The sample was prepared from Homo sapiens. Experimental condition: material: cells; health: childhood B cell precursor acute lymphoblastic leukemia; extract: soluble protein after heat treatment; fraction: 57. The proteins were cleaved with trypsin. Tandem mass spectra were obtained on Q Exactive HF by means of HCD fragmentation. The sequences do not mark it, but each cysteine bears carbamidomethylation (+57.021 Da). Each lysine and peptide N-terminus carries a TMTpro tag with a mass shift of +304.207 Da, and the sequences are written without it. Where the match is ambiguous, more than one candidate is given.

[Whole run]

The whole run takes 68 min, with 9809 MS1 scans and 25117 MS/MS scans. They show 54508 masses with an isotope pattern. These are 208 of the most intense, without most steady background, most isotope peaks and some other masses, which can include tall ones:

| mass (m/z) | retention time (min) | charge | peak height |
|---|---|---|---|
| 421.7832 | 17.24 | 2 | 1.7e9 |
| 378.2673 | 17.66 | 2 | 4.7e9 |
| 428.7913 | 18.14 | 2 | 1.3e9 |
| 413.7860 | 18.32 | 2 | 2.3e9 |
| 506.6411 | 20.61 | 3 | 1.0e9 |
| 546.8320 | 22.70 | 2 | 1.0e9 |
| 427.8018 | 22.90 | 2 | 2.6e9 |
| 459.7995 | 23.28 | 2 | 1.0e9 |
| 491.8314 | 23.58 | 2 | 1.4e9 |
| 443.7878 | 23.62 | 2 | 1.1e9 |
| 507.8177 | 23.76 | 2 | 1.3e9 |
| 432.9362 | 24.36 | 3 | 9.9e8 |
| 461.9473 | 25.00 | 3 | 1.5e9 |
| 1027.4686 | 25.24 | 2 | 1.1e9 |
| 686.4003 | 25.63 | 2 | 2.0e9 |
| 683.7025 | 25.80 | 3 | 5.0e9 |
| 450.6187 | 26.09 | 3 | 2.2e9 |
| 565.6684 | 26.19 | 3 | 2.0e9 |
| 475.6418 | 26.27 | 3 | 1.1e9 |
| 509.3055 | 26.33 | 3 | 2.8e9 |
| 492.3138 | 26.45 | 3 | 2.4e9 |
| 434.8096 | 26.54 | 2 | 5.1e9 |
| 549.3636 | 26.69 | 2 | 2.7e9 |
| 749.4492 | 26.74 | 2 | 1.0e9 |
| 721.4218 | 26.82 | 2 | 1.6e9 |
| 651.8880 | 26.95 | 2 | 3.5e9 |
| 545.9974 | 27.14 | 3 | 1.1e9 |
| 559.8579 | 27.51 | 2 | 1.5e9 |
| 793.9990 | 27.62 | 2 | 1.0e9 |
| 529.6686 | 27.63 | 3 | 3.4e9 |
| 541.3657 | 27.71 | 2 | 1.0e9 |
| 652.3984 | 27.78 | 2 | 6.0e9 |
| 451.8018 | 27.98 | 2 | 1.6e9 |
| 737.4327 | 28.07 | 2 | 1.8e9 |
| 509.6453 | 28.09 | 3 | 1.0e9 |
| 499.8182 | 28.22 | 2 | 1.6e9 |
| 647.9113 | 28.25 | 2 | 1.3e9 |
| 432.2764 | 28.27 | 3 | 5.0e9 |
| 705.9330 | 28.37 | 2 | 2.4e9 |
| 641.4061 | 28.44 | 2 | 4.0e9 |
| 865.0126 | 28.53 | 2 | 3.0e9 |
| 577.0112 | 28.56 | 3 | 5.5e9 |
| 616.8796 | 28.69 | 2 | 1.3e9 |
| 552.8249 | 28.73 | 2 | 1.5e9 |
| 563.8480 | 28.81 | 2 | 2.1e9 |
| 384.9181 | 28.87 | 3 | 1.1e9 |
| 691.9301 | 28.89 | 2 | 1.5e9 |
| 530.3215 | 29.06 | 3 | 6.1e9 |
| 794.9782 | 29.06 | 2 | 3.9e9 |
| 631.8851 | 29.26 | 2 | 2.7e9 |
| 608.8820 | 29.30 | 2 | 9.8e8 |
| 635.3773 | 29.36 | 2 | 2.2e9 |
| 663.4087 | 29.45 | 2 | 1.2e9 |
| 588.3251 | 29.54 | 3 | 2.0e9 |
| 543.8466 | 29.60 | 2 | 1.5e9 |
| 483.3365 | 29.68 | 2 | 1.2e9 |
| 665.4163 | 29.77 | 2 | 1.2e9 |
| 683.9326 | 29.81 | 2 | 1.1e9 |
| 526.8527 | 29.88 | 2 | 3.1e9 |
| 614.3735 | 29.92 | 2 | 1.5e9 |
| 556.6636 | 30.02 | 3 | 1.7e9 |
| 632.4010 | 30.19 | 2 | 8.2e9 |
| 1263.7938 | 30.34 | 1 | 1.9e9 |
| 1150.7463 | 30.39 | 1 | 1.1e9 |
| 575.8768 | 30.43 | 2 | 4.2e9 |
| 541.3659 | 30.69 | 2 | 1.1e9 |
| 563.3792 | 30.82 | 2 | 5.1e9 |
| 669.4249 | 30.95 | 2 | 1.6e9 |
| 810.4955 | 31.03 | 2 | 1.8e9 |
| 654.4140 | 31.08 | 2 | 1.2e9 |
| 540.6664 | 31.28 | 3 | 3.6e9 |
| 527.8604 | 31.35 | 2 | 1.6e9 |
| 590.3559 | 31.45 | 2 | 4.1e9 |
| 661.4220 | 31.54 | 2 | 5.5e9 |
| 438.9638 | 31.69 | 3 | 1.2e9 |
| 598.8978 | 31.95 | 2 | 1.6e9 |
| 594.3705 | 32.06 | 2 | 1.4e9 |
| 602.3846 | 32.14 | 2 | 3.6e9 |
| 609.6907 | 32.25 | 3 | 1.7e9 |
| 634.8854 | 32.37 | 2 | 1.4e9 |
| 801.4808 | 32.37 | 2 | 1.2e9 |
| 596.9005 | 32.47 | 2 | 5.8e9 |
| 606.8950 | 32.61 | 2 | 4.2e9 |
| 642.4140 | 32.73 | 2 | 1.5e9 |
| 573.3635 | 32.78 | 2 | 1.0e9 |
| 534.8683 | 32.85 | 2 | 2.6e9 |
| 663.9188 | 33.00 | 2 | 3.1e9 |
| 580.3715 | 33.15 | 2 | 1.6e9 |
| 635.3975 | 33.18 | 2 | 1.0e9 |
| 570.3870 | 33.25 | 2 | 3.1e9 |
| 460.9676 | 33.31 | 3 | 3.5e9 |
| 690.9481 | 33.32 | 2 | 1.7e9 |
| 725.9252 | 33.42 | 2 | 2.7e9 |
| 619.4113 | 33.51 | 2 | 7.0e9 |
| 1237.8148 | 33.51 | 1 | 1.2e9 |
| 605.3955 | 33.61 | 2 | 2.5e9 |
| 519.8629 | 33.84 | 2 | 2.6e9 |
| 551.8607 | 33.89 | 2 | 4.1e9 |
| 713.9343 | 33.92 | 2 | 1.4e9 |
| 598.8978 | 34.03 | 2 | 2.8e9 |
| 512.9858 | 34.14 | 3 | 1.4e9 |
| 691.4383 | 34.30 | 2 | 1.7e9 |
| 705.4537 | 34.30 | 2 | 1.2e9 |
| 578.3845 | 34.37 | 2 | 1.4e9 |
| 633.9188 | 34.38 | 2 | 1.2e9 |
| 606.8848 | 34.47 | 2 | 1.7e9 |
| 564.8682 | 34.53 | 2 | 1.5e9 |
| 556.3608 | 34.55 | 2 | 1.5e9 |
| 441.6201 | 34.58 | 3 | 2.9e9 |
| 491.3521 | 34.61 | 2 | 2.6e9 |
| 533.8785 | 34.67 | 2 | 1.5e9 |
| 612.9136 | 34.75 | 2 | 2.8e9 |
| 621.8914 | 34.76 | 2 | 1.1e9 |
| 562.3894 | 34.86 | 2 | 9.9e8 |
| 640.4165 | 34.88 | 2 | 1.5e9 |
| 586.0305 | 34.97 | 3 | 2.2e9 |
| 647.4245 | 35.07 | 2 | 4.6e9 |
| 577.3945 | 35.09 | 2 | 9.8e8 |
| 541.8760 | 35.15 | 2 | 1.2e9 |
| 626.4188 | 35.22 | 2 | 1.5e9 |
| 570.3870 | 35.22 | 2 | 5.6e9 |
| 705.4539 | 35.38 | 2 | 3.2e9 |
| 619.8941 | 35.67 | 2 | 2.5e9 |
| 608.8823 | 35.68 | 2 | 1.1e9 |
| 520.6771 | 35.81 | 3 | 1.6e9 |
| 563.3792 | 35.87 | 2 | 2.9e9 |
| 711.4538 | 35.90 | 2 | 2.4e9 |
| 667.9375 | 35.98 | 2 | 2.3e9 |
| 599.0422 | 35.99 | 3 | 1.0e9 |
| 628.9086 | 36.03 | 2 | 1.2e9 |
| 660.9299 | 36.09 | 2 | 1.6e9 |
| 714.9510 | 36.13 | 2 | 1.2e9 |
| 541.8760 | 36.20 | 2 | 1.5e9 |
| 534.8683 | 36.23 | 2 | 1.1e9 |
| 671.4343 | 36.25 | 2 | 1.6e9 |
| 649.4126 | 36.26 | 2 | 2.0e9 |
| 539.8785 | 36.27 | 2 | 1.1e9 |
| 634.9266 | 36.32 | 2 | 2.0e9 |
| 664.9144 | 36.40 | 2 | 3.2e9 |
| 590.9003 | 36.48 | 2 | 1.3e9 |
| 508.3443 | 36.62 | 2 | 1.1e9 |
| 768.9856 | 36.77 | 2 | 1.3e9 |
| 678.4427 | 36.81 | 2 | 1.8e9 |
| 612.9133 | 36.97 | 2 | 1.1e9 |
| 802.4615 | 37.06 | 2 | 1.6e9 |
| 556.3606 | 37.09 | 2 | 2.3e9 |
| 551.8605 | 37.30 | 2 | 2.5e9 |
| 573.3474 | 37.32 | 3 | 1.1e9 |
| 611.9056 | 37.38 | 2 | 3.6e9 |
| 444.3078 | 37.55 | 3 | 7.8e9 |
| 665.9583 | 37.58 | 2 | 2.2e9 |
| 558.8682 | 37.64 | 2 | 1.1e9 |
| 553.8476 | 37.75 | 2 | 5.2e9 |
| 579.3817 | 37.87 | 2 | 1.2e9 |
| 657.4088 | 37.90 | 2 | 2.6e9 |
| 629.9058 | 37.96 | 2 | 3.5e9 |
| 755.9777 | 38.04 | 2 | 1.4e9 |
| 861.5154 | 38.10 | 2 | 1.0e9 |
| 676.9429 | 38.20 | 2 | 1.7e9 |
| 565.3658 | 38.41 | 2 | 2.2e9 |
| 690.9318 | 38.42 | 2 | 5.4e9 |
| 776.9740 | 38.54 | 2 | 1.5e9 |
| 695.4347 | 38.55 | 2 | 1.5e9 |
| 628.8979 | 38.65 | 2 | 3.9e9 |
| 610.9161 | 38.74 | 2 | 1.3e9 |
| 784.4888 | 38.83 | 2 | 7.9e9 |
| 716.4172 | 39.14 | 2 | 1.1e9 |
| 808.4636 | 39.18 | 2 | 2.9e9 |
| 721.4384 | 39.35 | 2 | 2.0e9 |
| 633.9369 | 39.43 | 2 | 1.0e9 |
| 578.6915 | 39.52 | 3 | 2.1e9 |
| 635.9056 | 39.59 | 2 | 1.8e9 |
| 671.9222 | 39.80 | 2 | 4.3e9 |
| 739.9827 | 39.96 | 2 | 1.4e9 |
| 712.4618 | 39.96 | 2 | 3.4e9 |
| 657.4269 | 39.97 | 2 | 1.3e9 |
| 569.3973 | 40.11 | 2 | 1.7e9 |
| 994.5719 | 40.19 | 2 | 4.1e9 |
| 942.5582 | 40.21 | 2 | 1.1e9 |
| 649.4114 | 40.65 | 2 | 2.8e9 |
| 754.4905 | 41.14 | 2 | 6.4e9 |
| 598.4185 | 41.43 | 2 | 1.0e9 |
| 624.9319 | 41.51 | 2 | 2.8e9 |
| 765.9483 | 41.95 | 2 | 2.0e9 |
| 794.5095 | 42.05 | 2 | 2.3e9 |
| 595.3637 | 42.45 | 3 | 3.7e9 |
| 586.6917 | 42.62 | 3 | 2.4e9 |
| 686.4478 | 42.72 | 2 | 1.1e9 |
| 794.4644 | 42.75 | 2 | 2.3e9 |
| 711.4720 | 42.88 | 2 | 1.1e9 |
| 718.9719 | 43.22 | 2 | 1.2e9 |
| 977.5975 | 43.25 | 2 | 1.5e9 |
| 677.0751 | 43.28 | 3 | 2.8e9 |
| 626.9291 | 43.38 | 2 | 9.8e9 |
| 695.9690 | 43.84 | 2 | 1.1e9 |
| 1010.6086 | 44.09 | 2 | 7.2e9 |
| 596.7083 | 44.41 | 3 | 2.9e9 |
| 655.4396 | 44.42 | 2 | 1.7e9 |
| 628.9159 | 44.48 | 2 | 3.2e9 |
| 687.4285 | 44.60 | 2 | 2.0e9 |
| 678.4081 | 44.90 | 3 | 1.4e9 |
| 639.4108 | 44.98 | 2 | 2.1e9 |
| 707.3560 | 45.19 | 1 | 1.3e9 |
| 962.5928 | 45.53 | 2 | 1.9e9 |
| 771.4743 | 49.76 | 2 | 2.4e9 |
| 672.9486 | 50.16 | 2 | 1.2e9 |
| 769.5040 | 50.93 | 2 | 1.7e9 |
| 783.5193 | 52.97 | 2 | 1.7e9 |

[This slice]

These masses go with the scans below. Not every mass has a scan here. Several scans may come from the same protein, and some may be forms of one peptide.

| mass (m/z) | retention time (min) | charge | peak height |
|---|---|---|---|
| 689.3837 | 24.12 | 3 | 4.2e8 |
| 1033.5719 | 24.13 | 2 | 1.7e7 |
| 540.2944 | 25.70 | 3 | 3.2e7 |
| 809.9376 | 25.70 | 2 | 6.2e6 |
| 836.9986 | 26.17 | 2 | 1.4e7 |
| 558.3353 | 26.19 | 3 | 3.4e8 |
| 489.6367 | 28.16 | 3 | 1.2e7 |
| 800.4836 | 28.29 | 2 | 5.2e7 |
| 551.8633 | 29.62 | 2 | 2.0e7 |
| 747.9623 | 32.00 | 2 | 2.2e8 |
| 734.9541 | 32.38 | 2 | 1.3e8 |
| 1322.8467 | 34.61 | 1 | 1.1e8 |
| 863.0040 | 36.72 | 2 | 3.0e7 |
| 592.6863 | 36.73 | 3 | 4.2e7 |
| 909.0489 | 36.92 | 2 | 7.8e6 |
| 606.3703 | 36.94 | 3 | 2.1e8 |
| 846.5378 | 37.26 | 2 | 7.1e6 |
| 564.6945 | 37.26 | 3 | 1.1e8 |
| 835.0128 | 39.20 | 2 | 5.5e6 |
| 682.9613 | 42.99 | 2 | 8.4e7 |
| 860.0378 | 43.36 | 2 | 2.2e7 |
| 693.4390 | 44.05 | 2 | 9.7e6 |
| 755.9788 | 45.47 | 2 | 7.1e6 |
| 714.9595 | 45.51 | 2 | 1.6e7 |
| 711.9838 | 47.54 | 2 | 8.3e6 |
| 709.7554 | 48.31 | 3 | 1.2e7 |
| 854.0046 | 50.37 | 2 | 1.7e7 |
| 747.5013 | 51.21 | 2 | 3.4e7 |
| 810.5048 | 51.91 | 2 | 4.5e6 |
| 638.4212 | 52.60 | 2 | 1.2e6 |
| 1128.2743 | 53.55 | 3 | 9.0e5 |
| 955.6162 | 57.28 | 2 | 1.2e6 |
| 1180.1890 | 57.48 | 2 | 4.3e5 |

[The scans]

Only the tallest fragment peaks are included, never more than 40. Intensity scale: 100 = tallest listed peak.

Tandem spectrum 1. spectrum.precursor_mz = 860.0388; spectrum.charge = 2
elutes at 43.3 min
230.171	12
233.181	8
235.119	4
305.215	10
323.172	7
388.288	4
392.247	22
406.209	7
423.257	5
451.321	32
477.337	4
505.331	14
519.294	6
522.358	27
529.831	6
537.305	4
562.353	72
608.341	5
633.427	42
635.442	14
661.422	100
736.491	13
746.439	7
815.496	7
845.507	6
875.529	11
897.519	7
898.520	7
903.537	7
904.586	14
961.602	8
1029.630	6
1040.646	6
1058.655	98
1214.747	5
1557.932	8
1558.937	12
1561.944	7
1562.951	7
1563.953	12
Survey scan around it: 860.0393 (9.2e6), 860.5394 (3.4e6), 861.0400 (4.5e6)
Ranked matches:
- SLGVPGPATLAK, 0.99
Protein: FLYWCH family member 2 (FLYWCH2, Q96CP2)
Peak identities: 661.42 -> b4+, 1058.66 -> y8+, 562.35 -> b3+, 633.43 -> a4+, 451.32 -> y1+, 522.36 -> y2+, 392.25 -> b1+, 904.59 -> y6+, 505.33 -> b2+, 635.44 -> y3+, 736.49 -> y4+, 305.22 -> cleaved tag, 961.60 -> y7+, 323.17 -> int. PGPA, 815.50 -> b6+, 529.83 -> y8++, 1040.65 -> y8-H2O+, 1214.75 -> y10+, 477.34 -> a2+, 537.31 -> int. PGPATL

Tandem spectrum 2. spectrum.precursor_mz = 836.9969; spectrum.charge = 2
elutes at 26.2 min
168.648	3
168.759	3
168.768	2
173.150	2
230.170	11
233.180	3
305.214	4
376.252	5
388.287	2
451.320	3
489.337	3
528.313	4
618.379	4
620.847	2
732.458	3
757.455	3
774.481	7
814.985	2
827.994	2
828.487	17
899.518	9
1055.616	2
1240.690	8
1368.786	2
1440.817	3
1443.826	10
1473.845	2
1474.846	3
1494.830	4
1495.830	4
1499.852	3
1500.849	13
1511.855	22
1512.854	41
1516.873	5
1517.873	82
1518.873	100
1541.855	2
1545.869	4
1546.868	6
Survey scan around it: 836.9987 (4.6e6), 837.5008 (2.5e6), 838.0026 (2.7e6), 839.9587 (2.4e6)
Ranked matches:
- ALERPYTSK, 0.90
Protein: N-acetylneuraminate-9-phosphate synthase (NANS, Q9NR45)
Peak identities: 828.49 -> precursor-NH3++, 899.52 -> y5+, 774.48 -> b4+, 376.25 -> b1+, 528.31 -> y6++, 305.21 -> cleaved tag, 618.38 -> b3+, 451.32 -> y1+, 757.46 -> b4-NH3+, 489.34 -> b2+, 827.99 -> precursor-H2O++, 1055.62 -> y6+

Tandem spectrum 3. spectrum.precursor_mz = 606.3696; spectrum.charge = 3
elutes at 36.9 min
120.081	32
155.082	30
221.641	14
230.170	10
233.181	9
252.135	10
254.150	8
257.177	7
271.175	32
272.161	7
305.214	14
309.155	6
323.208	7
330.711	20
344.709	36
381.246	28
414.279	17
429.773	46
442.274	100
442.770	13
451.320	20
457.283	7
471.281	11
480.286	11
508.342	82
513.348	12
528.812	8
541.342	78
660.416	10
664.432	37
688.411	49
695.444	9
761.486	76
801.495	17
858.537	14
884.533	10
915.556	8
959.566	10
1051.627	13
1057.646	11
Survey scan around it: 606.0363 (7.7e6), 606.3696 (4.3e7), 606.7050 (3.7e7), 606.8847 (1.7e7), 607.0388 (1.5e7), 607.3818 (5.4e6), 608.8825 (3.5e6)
Ranked matches:
- HVFLTGPPGVGK, 0.99
Protein: Cancer-related nucleoside-triphosphatase (NTPCR, Q9BSD7)
Peak identities: 442.27 -> b1+, 508.34 -> y2+, 541.34 -> b2+, 761.49 -> y5+, 688.41 -> b3+, 429.77 -> y6++, 664.43 -> y4+, 344.71 -> b3++, 271.18 -> b2++, 120.08 -> Imm-F, 155.08 -> int. GP, 381.25 -> y5++, 451.32 -> y1+, 801.50 -> b4+, 414.28 -> a1+, 858.54 -> y6+, 305.21 -> cleaved tag, 221.64 -> b1++, 442.77 -> b5-H2O++, 513.35 -> a2+, 480.29 -> b6++, 471.28 -> b6-H2O++, 660.42 -> a3+, 252.14 -> int. GPP, 884.53 -> b5-H2O+, 959.57 -> b6+, 528.81 -> b7++, 254.15 -> int. PGV, 915.56 -> y7+, 272.16 -> int. LTG, 309.16 -> int. GPPG

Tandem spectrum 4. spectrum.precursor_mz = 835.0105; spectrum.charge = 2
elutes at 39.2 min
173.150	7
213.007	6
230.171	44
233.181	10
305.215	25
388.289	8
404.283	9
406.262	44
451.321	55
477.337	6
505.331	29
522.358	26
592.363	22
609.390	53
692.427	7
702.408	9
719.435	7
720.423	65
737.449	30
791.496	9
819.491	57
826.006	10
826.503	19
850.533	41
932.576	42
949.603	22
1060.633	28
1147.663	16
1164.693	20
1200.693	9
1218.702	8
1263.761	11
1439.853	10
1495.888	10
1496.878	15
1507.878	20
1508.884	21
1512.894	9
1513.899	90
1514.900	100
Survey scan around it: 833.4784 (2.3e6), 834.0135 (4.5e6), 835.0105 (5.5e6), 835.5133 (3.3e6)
Ranked matches:
- TVSQVLQSAK, 0.99
Protein: Coatomer subunit zeta-1 (COPZ1, P61923)
Peak identities: 720.42 -> b4+, 819.49 -> b5+, 451.32 -> y1+, 609.39 -> y3+, 406.26 -> b1+, 932.58 -> b6+, 850.53 -> y5+, 737.45 -> y4+, 505.33 -> b2+, 1060.63 -> b7+, 522.36 -> y2+, 305.22 -> cleaved tag, 949.60 -> y6+, 592.36 -> b3+, 1164.69 -> y8+, 826.50 -> precursor-NH3++, 1147.66 -> b8+, 1263.76 -> y9+, 826.01 -> precursor-H2O++, 1200.69 -> b9-H2O+, 702.41 -> b4-H2O+, 791.50 -> a5+, 1218.70 -> b9+, 692.43 -> a4+, 719.44 -> y4-H2O+, 477.34 -> a2+

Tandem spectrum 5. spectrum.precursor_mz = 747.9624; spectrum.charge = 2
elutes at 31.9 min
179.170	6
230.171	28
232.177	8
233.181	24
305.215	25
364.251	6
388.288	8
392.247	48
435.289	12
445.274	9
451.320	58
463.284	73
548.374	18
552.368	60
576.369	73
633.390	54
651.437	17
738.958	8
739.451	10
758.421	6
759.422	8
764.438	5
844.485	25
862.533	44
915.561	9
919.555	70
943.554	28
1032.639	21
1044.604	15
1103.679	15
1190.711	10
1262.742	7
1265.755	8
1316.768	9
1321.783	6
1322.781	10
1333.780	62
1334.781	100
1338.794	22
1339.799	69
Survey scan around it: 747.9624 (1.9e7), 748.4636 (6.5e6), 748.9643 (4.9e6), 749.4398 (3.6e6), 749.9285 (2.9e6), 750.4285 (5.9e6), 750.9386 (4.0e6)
Ranked matches:
- SALGPNVTK, 0.99
Protein: Zinc finger CCCH domain-containing protein 15 (ZC3H15, Q8WU90)
Peak identities: 463.28 -> b2+, 576.37 -> b3+, 919.56 -> y6+, 552.37 -> y2+, 451.32 -> y1+, 633.39 -> b4+, 392.25 -> b1+, 862.53 -> y5+, 943.55 -> b7+, 844.49 -> b6+, 305.22 -> cleaved tag, 1032.64 -> y7+, 548.37 -> a3+, 651.44 -> y3+, 1044.60 -> b8+, 1103.68 -> y8+, 435.29 -> a2+, 739.45 -> precursor-NH3++, 915.56 -> a7+, 445.27 -> b2-H2O+, 738.96 -> precursor-H2O++, 364.25 -> a1+

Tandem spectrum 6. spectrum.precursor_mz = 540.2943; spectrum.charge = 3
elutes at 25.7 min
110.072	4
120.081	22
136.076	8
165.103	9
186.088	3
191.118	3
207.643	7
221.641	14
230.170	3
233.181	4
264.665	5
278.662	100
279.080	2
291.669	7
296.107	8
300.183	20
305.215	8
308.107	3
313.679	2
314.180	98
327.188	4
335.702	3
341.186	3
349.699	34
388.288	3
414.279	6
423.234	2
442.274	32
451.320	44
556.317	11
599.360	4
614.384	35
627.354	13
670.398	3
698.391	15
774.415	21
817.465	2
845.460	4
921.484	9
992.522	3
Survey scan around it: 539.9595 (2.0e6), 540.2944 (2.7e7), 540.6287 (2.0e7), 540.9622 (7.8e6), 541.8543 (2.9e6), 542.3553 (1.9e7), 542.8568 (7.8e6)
Ranked matches:
- HNAAFCYK, 0.99
Protein: Sorbitol dehydrogenase (SORD, Q00796)
Peak identities: 278.66 -> b2++, 314.18 -> b3++, 451.32 -> y1+, 614.38 -> y2+, 349.70 -> b4++, 442.27 -> b1+, 120.08 -> Imm-F, 774.42 -> y3+, 698.39 -> b4+, 221.64 -> b1++, 627.35 -> b3+, 556.32 -> b2+, 921.48 -> y4+, 136.08 -> Imm-Y, 305.22 -> cleaved tag, 414.28 -> a1+, 845.46 -> b5+, 599.36 -> a3+, 110.07 -> Imm-H, 308.11 -> int. FC, 186.09 -> int. NA, 670.40 -> a4+, 992.52 -> y5+, 341.19 -> b4-NH3++, 817.47 -> a5+, 423.23 -> b5++

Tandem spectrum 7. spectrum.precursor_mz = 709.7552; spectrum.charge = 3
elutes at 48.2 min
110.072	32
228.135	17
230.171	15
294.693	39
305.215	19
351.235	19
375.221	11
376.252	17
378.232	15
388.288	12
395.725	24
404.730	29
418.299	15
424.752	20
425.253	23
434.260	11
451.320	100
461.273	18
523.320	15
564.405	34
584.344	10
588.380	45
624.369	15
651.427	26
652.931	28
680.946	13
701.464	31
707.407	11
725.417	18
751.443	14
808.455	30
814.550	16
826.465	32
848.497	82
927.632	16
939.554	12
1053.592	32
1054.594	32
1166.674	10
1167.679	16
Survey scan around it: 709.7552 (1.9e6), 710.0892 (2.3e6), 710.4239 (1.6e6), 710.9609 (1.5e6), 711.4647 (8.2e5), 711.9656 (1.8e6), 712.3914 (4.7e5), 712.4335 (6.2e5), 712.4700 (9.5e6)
Ranked matches:
- AFTTTLNLLPYHK, 0.99
Protein: Nardilysin (NRDC, O43847)
Peak identities: 451.32 -> y1+, 848.50 -> y4+, 588.38 -> y2+, 294.69 -> y2++, 110.07 -> Imm-H, 1054.59 -> b7+ isotope, 826.47 -> b5+, 1053.59 -> b7+, 808.46 -> b5-H2O+, 424.75 -> y4++, 305.22 -> cleaved tag, 725.42 -> b4+, 228.14 -> int. LN, 376.25 -> b1+, 523.32 -> b2+, 624.37 -> b3+, 751.44 -> y3+, 939.55 -> b6+, 707.41 -> b4-H2O+, 1166.67 -> b8+

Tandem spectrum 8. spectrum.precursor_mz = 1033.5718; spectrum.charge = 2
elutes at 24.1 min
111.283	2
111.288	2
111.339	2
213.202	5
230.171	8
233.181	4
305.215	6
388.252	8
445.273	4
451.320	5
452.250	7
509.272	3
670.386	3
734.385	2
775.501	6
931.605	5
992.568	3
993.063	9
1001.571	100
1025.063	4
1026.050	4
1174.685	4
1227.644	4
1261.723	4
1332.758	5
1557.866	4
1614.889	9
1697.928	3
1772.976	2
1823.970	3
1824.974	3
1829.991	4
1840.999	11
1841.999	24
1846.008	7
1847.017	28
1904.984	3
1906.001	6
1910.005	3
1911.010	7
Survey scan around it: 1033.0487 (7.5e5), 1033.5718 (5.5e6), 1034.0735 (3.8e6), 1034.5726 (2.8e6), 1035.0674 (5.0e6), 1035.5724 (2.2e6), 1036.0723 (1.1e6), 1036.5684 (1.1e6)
Ranked matches:
- M[+15.9949]GPGAASGGERPNLK, 0.99
Protein: Ras-related protein Rab-1B (RAB1B, Q9H0U4) (or a close relative)
Peak identities: 1001.57 -> precursor-CH4SO++, 1614.89 -> y14+, 452.25 -> b1+, 305.22 -> cleaved tag, 775.50 -> y4+, 451.32 -> y1+, 931.61 -> y5+, 1332.76 -> y10+, 1557.87 -> y13+, 1261.72 -> y9+, 445.27 -> b2-CH4SO+, 1227.64 -> b11-CH4SO+, 1025.06 -> precursor-NH3++, 1174.69 -> y8+, 670.39 -> b5-CH4SO+, 509.27 -> b2+, 734.39 -> b5+

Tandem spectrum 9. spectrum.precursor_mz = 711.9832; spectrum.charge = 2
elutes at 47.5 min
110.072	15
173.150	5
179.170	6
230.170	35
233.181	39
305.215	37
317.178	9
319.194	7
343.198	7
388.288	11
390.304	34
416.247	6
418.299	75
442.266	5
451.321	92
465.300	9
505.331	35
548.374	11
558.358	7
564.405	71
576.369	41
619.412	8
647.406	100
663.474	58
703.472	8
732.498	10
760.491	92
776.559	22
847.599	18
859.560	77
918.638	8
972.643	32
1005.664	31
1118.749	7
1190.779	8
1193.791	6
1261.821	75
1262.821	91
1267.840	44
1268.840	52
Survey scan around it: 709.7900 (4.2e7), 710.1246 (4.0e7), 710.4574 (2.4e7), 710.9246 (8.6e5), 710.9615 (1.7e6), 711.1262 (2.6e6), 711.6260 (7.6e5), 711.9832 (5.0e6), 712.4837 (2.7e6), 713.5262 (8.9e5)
Ranked matches:
- LSAAIVLK, 0.99
Protein: Nuclear pore complex protein Nup133 (NUP133, Q8WUM0)
Peak identities: 647.41 -> b4+, 760.49 -> b5+, 451.32 -> y1+, 859.56 -> b6+, 418.30 -> b1+, 564.41 -> y2+, 663.47 -> y3+, 576.37 -> b3+, 305.22 -> cleaved tag, 505.33 -> b2+, 390.30 -> a1+, 972.64 -> b7+, 1005.66 -> y7+, 776.56 -> y4+, 847.60 -> y5+, 548.37 -> a3+, 732.50 -> a5+, 703.47 -> precursor-NH3++, 619.41 -> a4+, 918.64 -> y6+, 558.36 -> b3-H2O+, 343.20 -> int. SAAI

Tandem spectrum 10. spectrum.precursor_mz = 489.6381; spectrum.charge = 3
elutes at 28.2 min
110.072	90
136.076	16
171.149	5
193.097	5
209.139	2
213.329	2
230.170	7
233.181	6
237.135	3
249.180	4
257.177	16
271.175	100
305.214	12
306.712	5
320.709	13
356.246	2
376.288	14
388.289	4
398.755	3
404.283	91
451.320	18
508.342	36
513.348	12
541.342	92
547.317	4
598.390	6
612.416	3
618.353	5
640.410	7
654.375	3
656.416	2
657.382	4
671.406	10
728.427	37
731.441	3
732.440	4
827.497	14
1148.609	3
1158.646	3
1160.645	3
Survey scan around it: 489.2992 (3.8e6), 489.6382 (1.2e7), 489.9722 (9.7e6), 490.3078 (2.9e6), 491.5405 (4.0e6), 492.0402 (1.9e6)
Ranked matches:
- VHVVGYGK, 0.99
Protein: Nardilysin (NRDC, O43847)
Peak identities: 271.18 -> b2++, 541.34 -> b2+, 404.28 -> b1+, 110.07 -> Imm-H, 728.43 -> y4+, 508.34 -> y2+, 451.32 -> y1+, 136.08 -> Imm-Y, 827.50 -> y5+, 376.29 -> a1+, 320.71 -> b3++, 305.21 -> cleaved tag, 513.35 -> a2+, 671.41 -> y3+, 640.41 -> b3+, 612.42 -> a3+, 654.38 -> y3-NH3+, 398.76 -> b5++, 237.14 -> int. HV, 209.14 -> int. HV-CO

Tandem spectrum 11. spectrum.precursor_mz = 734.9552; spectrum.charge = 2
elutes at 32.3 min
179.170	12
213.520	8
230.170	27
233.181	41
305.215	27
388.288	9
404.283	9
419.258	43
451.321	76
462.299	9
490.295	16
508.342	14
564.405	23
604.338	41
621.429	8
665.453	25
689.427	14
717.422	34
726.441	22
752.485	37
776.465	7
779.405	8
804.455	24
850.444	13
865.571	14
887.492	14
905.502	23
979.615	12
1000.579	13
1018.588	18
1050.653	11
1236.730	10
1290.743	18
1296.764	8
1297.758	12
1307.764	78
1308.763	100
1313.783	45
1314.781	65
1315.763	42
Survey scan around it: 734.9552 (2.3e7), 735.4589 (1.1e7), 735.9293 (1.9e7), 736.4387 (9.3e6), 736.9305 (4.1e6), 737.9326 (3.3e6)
Ranked matches:
- NANLSTIK, 0.99
Protein: Phosphatidylinositol 4,5-bisphosphate 3-kinase catalytic subunit delta isoform (PIK3CD, O00329)
Peak identities: 451.32 -> y1+, 419.26 -> b1+, 604.34 -> b3+, 752.49 -> y4+, 717.42 -> b4+, 305.22 -> cleaved tag, 665.45 -> y3+, 804.46 -> b5+, 905.50 -> b6+, 564.41 -> y2+, 726.44 -> precursor-NH3++, 1018.59 -> b7+, 490.30 -> b2+, 887.49 -> b6-H2O+, 689.43 -> a4+, 865.57 -> y5+, 1000.58 -> b7-H2O+, 979.62 -> y6+, 1050.65 -> y7+, 462.30 -> a2+, 776.47 -> a5+

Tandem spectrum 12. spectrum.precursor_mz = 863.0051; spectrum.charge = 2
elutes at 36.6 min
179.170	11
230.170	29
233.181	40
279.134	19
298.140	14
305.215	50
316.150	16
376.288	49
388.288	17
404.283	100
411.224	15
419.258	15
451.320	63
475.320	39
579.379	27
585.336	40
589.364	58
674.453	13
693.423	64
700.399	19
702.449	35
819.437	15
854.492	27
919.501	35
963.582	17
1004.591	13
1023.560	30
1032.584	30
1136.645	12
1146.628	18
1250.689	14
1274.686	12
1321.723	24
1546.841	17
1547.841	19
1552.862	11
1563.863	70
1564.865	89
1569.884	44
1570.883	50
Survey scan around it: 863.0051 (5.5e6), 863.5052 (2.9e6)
Ranked matches:
- VANLCGINQK, 0.99
Protein: Protein kinase C delta type (PRKCD, Q05655) (or a close relative)
Peak identities: 404.28 -> b1+, 693.42 -> y3+, 451.32 -> y1+, 589.36 -> b3+, 305.22 -> cleaved tag, 376.29 -> a1+, 475.32 -> b2+, 702.45 -> b4+, 919.50 -> b6+, 1032.58 -> b7+, 1023.56 -> y6+, 579.38 -> y2+, 854.49 -> precursor-NH3++, 1321.72 -> y9+, 1146.63 -> b8+, 1250.69 -> y8+, 1004.59 -> a7+, 674.45 -> a4+, 1136.65 -> y7+, 1274.69 -> b9+

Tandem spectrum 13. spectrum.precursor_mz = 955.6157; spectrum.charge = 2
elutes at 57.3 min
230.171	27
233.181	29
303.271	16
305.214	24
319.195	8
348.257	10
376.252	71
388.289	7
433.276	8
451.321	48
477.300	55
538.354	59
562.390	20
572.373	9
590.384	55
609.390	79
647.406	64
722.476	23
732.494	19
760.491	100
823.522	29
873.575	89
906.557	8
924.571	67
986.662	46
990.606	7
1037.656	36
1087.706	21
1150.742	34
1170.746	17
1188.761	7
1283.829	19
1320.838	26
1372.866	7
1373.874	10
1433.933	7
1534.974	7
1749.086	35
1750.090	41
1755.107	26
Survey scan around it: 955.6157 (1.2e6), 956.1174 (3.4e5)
Ranked matches:
- ATIGILITTIASK, 0.99
Protein: Transportin-2 (TNPO2, O14787)
Peak identities: 760.49 -> b5+, 873.58 -> b6+, 609.39 -> y3+, 376.25 -> b1+, 924.57 -> y6+, 647.41 -> b4+, 538.35 -> y2+, 477.30 -> b2+, 590.38 -> b3+, 451.32 -> y1+, 986.66 -> b7+, 1037.66 -> y7+, 1150.74 -> y8+, 823.52 -> y5+, 1320.84 -> y10+, 305.21 -> cleaved tag, 722.48 -> y4+, 1087.71 -> b8+, 562.39 -> a3+, 1283.83 -> b10-H2O+, 732.49 -> a5+, 1170.75 -> b9-H2O+, 1373.87 -> b11+ isotope, 348.26 -> a1+, 572.37 -> b3-H2O+, 906.56 -> y6-H2O+, 1534.97 -> y12+, 1372.87 -> b11+, 1433.93 -> y11+, 1188.76 -> b9+

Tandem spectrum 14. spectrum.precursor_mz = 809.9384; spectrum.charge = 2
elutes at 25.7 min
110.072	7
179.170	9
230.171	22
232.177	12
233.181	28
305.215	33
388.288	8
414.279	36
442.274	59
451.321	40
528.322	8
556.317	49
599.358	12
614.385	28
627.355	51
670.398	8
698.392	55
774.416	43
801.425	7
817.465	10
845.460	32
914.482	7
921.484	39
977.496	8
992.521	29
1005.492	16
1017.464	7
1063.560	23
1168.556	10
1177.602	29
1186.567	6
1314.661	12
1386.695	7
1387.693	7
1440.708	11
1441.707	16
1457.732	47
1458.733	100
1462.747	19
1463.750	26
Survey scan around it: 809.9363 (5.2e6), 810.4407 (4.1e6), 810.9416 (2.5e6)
The same neutral mass as scan 6, in a different charge state and at about the same time. The peaks in common include that scan's b3+, b4+, b5+, y1+, y2+, y3+, y4+ and y5+.
Ranked matches:
- HNAAFCYK, 0.99
Protein: Sorbitol dehydrogenase (SORD, Q00796)
Peak identities: 442.27 -> b1+, 698.39 -> b4+, 627.36 -> b3+, 556.32 -> b2+, 774.42 -> y3+, 451.32 -> y1+, 921.48 -> y4+, 414.28 -> a1+, 305.22 -> cleaved tag, 845.46 -> b5+, 1177.60 -> y7+, 992.52 -> y5+, 614.39 -> y2+, 1063.56 -> y6+, 1005.49 -> b6+, 599.36 -> a3+, 817.47 -> a5+, 1168.56 -> b7+, 670.40 -> a4+, 528.32 -> a2+, 977.50 -> a6+, 801.43 -> precursor-NH3++, 110.07 -> Imm-H

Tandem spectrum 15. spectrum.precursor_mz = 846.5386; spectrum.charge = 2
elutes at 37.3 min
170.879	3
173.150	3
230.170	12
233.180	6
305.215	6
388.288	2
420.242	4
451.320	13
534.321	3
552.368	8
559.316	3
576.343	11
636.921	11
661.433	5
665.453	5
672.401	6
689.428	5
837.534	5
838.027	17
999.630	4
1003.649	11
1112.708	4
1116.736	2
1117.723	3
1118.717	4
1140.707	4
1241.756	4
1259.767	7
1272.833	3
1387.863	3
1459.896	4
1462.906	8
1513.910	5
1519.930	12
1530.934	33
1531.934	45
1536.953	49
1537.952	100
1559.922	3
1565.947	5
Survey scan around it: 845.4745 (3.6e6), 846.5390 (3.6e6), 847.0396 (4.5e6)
Ranked matches:
- DRIPQILTK, 0.99
Protein: Damage-control phosphatase ARMT1 (ARMT1, Q9H993)
Peak identities: 838.03 -> precursor-NH3++, 451.32 -> y1+, 1003.65 -> y6+, 636.92 -> y8++, 576.34 -> b2+, 552.37 -> y2+, 672.40 -> b3-NH3+, 305.22 -> cleaved tag, 837.53 -> precursor-H2O++, 665.45 -> y3+, 689.43 -> b3+, 661.43 -> a3+, 1241.76 -> b8+, 420.24 -> b1+, 1112.71 -> a7+, 1140.71 -> b7+, 559.32 -> b2-NH3+, 1272.83 -> y8+, 1116.74 -> y7+

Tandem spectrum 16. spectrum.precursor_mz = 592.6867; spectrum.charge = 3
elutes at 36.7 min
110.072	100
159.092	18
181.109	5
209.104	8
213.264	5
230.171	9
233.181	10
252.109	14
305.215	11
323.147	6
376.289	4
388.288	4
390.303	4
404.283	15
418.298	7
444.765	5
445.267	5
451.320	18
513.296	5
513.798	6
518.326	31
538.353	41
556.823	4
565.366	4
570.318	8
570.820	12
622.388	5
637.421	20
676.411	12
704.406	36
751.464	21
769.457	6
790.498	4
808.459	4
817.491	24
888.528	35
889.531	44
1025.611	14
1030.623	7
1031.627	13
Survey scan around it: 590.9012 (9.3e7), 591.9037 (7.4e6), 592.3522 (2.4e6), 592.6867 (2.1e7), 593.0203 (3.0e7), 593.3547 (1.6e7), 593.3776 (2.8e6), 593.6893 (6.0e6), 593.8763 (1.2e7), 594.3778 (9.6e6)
Ranked matches:
- VNWLAHNVSK, 0.99
Protein: Phosphatidylinositol 4,5-bisphosphate 3-kinase catalytic subunit delta isoform (PIK3CD, O00329)
Peak identities: 110.07 -> Imm-H, 538.35 -> y2+, 704.41 -> b3+, 888.53 -> b5+, 518.33 -> b2+, 817.49 -> b4+, 751.46 -> y4+, 637.42 -> y3+, 159.09 -> Imm-W, 451.32 -> y1+, 404.28 -> b1+, 252.11 -> int. HN, 676.41 -> a3+, 305.22 -> cleaved tag, 209.10 -> int. AH, 570.32 -> b7++, 513.80 -> b6++ isotope, 323.15 -> int. AHN, 445.27 -> y5++ isotope, 444.77 -> y5++, 513.30 -> b6++, 181.11 -> int. AH-CO, 376.29 -> a1+

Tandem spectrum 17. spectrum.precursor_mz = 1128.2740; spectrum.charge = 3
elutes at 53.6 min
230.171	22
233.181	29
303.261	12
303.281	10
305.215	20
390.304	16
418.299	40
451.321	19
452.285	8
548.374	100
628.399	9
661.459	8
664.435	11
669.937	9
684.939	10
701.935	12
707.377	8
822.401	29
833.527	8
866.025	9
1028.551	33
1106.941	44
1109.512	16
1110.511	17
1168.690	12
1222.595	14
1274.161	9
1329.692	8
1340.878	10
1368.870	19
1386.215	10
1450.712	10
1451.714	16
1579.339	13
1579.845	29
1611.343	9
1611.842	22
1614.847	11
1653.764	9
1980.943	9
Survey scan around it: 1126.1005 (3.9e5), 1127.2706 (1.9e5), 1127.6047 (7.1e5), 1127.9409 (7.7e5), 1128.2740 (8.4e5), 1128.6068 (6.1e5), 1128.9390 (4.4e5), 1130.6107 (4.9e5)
Ranked matches:
- ICEDSAEILDSDVLDRPLNIM[+15.9949]IPK selected as M+2, 0.85
- anything else, 0.15
Protein: Transportin-1 (TNPO1, Q92973)
Peak identities: 548.37 -> y2+, 418.30 -> b1+, 822.40 -> b4+, 305.22 -> cleaved tag, 451.32 -> y1+, 1110.51 -> b7+ isotope, 1451.71 -> b10+ isotope, 1109.51 -> b7+, 390.30 -> a1+, 1222.60 -> b8+, 1450.71 -> b10+, 661.46 -> y3+, 707.38 -> b3+

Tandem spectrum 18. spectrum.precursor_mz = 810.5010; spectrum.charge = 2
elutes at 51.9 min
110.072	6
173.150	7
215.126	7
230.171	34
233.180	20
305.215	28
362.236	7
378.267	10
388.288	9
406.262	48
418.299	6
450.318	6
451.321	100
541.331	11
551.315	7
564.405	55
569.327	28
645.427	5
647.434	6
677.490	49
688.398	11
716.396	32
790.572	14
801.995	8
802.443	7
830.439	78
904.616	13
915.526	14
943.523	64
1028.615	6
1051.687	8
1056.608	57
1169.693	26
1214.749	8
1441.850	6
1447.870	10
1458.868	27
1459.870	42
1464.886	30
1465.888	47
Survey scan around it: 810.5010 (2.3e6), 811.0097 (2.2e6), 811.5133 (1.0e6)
Ranked matches:
- TYFNILIK, 0.90
Protein: Nardilysin (NRDC, O43847)
Peak identities: 451.32 -> y1+, 830.44 -> b4+, 943.52 -> b5+, 1056.61 -> b6+, 564.41 -> y2+, 677.49 -> y3+, 406.26 -> b1+, 716.40 -> b3+, 569.33 -> b2+, 305.22 -> cleaved tag, 1169.69 -> b7+, 790.57 -> y4+, 915.53 -> a5+, 904.62 -> y5+, 688.40 -> a3+, 541.33 -> a2+, 378.27 -> a1+, 1214.75 -> y7+, 1051.69 -> y6+, 802.00 -> precursor-NH3++, 802.44 -> a4+, 551.32 -> b2-H2O+, 1028.62 -> a6+

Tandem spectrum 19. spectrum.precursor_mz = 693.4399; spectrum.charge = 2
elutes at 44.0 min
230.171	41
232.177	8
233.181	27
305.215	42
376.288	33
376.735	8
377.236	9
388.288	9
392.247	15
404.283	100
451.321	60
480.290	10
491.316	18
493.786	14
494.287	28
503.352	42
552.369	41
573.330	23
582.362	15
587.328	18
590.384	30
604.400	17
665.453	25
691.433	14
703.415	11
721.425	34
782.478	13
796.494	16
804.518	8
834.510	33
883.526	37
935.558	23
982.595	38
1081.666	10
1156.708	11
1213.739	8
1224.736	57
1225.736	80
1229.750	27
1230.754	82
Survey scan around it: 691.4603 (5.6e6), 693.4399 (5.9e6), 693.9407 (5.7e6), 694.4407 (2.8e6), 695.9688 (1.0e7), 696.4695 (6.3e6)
Ranked matches:
- VVSMLTK, 0.99
Protein: Caspase-7 (CASP7, P55210)
Peak identities: 404.28 -> b1+, 451.32 -> y1+, 503.35 -> b2+, 305.22 -> cleaved tag, 552.37 -> y2+, 982.60 -> y6+, 883.53 -> y5+, 721.43 -> b4+, 834.51 -> b5+, 376.29 -> a1+, 590.38 -> b3+, 665.45 -> y3+, 935.56 -> b6+, 796.49 -> y4+, 703.42 -> b4-H2O+

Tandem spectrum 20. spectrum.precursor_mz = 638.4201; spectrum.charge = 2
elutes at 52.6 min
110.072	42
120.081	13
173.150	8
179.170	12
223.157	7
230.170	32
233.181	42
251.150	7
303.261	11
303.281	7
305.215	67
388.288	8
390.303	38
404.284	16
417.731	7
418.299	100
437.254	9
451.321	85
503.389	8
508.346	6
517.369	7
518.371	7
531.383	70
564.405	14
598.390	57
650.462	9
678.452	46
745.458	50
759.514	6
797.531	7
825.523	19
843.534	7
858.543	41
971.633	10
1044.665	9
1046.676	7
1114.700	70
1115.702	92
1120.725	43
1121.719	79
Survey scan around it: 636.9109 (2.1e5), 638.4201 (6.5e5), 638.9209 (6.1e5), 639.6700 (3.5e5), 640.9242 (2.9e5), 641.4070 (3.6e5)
Ranked matches: no peptide assigned

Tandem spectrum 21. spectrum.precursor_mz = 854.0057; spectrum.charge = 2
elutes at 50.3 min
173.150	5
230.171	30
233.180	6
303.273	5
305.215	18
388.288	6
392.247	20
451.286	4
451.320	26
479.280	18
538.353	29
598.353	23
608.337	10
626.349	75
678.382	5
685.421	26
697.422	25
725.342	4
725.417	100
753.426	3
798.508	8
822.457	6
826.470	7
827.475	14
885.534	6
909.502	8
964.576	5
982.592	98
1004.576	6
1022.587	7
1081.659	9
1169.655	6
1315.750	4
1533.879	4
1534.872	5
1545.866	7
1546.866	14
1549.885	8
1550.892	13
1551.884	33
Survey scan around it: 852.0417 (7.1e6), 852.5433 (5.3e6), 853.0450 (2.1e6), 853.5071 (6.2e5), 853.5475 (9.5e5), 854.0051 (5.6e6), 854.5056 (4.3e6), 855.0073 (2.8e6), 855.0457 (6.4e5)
Ranked matches:
- SSFVPSLFSK, 0.99
Protein: Caspase-7 (CASP7, P55210)
Peak identities: 725.42 -> b4+, 982.59 -> y6+, 626.35 -> b3+, 538.35 -> y2+, 451.32 -> y1+, 685.42 -> y3+, 697.42 -> a4+, 598.35 -> a3+, 392.25 -> b1+, 479.28 -> b2+, 305.22 -> cleaved tag, 608.34 -> b3-H2O+, 1081.66 -> y7+, 798.51 -> y4+, 909.50 -> b6+, 1022.59 -> b7+, 885.53 -> y5+, 1169.66 -> b8+, 1004.58 -> b7-H2O+, 964.58 -> y6-H2O+, 1315.75 -> y9+, 451.29 -> a2+

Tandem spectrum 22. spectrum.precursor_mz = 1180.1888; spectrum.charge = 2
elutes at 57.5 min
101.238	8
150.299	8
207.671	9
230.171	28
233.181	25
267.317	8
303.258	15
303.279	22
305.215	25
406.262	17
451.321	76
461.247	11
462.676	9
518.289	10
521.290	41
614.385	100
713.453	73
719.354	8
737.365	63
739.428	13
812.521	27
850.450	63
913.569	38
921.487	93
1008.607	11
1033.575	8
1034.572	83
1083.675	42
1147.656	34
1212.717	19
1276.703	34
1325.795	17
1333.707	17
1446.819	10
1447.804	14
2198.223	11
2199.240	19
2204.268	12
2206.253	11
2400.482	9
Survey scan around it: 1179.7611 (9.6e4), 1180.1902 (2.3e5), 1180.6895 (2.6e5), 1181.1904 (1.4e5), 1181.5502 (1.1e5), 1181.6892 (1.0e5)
Ranked matches:
- TDSEIALLEGLTVVYK, 0.99
Protein: Coatomer subunit zeta-1 (COPZ1, P61923)
Peak identities: 614.39 -> y2+, 921.49 -> b6+, 1034.57 -> b7+, 451.32 -> y1+, 713.45 -> y3+, 850.45 -> b5+, 737.37 -> b4+, 1083.68 -> y7+, 521.29 -> b2+, 913.57 -> y5+, 1147.66 -> b8+, 1276.70 -> b9+, 812.52 -> y4+, 305.22 -> cleaved tag, 1212.72 -> y8+, 1325.80 -> y9+, 406.26 -> b1+, 719.35 -> b4-H2O+

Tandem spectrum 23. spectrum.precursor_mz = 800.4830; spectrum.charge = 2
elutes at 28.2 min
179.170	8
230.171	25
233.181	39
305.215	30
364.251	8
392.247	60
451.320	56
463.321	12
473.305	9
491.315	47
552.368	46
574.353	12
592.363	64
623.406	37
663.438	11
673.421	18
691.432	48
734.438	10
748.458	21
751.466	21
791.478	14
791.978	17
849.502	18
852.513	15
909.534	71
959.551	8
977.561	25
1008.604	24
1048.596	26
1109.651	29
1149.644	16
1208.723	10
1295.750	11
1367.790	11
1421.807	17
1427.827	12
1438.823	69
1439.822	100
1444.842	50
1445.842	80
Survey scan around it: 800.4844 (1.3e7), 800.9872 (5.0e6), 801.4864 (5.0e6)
Ranked matches:
- SVTVGTQATK, 0.99
Protein: Nardilysin (NRDC, O43847)
Peak identities: 909.53 -> y6+, 592.36 -> b3+, 392.25 -> b1+, 451.32 -> y1+, 691.43 -> b4+, 491.32 -> b2+, 552.37 -> y2+, 623.41 -> y3+, 305.22 -> cleaved tag, 1109.65 -> y8+, 1048.60 -> b8+, 977.56 -> b7+, 1008.60 -> y7+, 748.46 -> b5+, 751.47 -> y4+, 849.50 -> b6+, 673.42 -> b4-H2O+, 791.98 -> precursor-H2O++ isotope, 1149.64 -> b9+, 852.51 -> y5+, 791.48 -> precursor-H2O++, 574.35 -> b3-H2O+, 463.32 -> a2+, 663.44 -> a4+, 734.44 -> y4-NH3+, 1208.72 -> y9+, 473.31 -> b2-H2O+, 959.55 -> b7-H2O+, 364.25 -> a1+

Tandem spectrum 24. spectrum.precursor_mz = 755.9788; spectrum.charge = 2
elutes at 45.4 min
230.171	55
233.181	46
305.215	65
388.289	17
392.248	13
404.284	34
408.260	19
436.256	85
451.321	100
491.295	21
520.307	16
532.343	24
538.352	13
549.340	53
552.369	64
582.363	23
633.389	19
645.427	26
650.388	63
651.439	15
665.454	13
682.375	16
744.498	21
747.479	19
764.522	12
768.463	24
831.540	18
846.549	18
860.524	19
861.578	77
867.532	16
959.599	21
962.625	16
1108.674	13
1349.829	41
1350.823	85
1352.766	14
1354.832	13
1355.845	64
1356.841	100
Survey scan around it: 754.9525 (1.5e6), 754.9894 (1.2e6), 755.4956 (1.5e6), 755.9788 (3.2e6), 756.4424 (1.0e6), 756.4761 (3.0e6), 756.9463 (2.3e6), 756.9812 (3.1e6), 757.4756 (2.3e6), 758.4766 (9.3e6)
Ranked matches:
- MITPLVTK, 0.99
Protein: Guanidinoacetate N-methyltransferase (GAMT, Q14353)
Peak identities: 451.32 -> y1+, 436.26 -> b1+, 861.58 -> y5+, 305.22 -> cleaved tag, 552.37 -> y2+, 650.39 -> b3+, 549.34 -> b2+, 959.60 -> b6+, 860.52 -> b5+, 408.26 -> a1+, 962.63 -> y6+, 651.44 -> y3+, 538.35 -> y7++, 764.52 -> y4+

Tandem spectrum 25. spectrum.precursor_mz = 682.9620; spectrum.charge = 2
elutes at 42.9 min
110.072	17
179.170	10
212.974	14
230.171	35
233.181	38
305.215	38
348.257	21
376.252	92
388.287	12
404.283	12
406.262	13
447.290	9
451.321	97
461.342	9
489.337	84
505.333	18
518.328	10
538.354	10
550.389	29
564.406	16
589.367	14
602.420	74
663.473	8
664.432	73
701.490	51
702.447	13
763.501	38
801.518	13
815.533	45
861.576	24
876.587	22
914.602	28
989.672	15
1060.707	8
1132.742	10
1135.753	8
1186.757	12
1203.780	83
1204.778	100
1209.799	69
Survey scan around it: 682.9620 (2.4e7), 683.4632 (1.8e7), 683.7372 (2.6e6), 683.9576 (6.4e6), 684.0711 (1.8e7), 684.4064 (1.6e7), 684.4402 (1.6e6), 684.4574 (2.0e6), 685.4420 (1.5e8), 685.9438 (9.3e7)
Ranked matches:
- ALLVNVK, 0.99
Protein: Phosphatidylinositol 4,5-bisphosphate 3-kinase catalytic subunit delta isoform (PIK3CD, O00329)
Peak identities: 451.32 -> y1+, 376.25 -> b1+, 489.34 -> b2+, 602.42 -> b3+, 664.43 -> y3+, 701.49 -> b4+, 815.53 -> b5+, 305.22 -> cleaved tag, 763.50 -> y4+, 550.39 -> y2+, 914.60 -> b6+, 876.59 -> y5+, 348.26 -> a1+, 989.67 -> y6+, 461.34 -> a2+

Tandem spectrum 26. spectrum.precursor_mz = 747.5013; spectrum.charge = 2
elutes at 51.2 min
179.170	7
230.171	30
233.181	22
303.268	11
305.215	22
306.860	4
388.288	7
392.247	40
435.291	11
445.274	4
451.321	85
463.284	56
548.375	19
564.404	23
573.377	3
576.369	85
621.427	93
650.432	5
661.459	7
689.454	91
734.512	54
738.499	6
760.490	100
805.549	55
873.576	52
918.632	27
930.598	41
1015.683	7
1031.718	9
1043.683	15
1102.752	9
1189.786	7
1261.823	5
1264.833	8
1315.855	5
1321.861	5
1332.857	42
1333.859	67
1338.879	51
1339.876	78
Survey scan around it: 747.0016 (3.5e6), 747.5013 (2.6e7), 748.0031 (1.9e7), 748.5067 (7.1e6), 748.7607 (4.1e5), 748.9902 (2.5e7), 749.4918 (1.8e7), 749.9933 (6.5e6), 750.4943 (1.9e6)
Ranked matches:
- SALLALGLK, 0.99
Protein: Splicing factor 3A subunit 3 (SF3A3, Q12874)
Peak identities: 760.49 -> b5+, 621.43 -> y3+, 689.45 -> b4+, 576.37 -> b3+, 451.32 -> y1+, 463.28 -> b2+, 805.55 -> y5+, 734.51 -> y4+, 873.58 -> b6+, 930.60 -> b7+, 392.25 -> b1+, 918.63 -> y6+, 564.40 -> y2+, 305.22 -> cleaved tag, 548.38 -> a3+, 1043.68 -> b8+, 435.29 -> a2+, 1031.72 -> y7+, 1102.75 -> y8+, 1015.68 -> a8+, 661.46 -> a4+, 738.50 -> precursor-H2O++, 445.27 -> b2-H2O+

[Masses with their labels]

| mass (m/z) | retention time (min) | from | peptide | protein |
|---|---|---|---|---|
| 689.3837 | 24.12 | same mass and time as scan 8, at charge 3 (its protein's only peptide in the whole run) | M[+15.9949]GPGAASGGERPNLK | RAB1B (or a close relative) (rests on one peptide) |
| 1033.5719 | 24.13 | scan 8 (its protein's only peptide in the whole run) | M[+15.9949]GPGAASGGERPNLK | RAB1B (or a close relative) (rests on one peptide) |
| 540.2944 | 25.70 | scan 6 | HNAAFCYK | SORD |
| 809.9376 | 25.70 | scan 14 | HNAAFCYK | SORD |
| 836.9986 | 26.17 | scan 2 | ALERPYTSK | NANS |
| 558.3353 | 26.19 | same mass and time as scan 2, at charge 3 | ALERPYTSK | NANS |
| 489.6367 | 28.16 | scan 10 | VHVVGYGK | NRDC |
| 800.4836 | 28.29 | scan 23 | SVTVGTQATK | NRDC |
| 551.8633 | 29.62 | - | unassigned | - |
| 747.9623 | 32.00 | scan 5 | SALGPNVTK | ZC3H15 |
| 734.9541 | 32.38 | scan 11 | NANLSTIK | PIK3CD |
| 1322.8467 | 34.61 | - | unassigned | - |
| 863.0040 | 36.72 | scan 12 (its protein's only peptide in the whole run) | VANLCGINQK | PRKCD (or a close relative) (rests on one peptide) |
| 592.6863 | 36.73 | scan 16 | VNWLAHNVSK | PIK3CD |
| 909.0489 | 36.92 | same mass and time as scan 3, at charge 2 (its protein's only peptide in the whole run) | HVFLTGPPGVGK | NTPCR (rests on one peptide) |
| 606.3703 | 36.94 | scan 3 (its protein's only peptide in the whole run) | HVFLTGPPGVGK | NTPCR (rests on one peptide) |
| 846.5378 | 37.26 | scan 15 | DRIPQILTK | ARMT1 |
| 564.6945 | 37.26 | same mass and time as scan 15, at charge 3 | DRIPQILTK | ARMT1 |
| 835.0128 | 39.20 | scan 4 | TVSQVLQSAK | COPZ1 |
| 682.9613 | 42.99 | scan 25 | ALLVNVK | PIK3CD |
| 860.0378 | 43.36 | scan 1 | SLGVPGPATLAK | FLYWCH2 |
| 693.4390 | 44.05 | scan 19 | VVSMLTK | CASP7 |
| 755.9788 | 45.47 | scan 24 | MITPLVTK | GAMT |
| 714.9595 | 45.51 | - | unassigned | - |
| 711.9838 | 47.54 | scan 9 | LSAAIVLK | NUP133 |
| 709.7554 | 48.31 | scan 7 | AFTTTLNLLPYHK | NRDC |
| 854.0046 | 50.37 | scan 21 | SSFVPSLFSK | CASP7 |
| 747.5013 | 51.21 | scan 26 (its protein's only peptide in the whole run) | SALLALGLK | SF3A3 (rests on one peptide) |
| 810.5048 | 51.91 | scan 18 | TYFNILIK | NRDC |
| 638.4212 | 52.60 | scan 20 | unassigned | - |
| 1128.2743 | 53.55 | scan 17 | ICEDSAEILDSDVLDRPLNIM[+15.9949]IPK selected as M+2 | TNPO1 |
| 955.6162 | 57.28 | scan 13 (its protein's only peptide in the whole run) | ATIGILITTIASK | TNPO2 (rests on one peptide) |
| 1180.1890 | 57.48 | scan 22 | TDSEIALLEGLTVVYK | COPZ1 |

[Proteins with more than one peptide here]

- Scans 4 and 22: 2 peptides of Coatomer subunit zeta-1 (COPZ1, P61923). These scans cover residues 55-70 and 159-168 of its 177 residues.
- Scans 7, 10, 18 and 23: 4 peptides of Nardilysin (NRDC, O43847). These scans cover residues 801-808, 976-985, 1085-1092 and 1136-1148 of its 1151 residues.
- Scans 11, 16 and 25: 3 peptides of Phosphatidylinositol 4,5-bisphosphate 3-kinase catalytic subunit delta isoform (PIK3CD, O00329). These scans cover residues 39-46, 189-195 and 1031-1040 of its 1044 residues.
- Scans 19 and 21: 2 peptides of Caspase-7 (CASP7, P55210). These scans cover residues 29-38 and 291-297 of its 303 residues.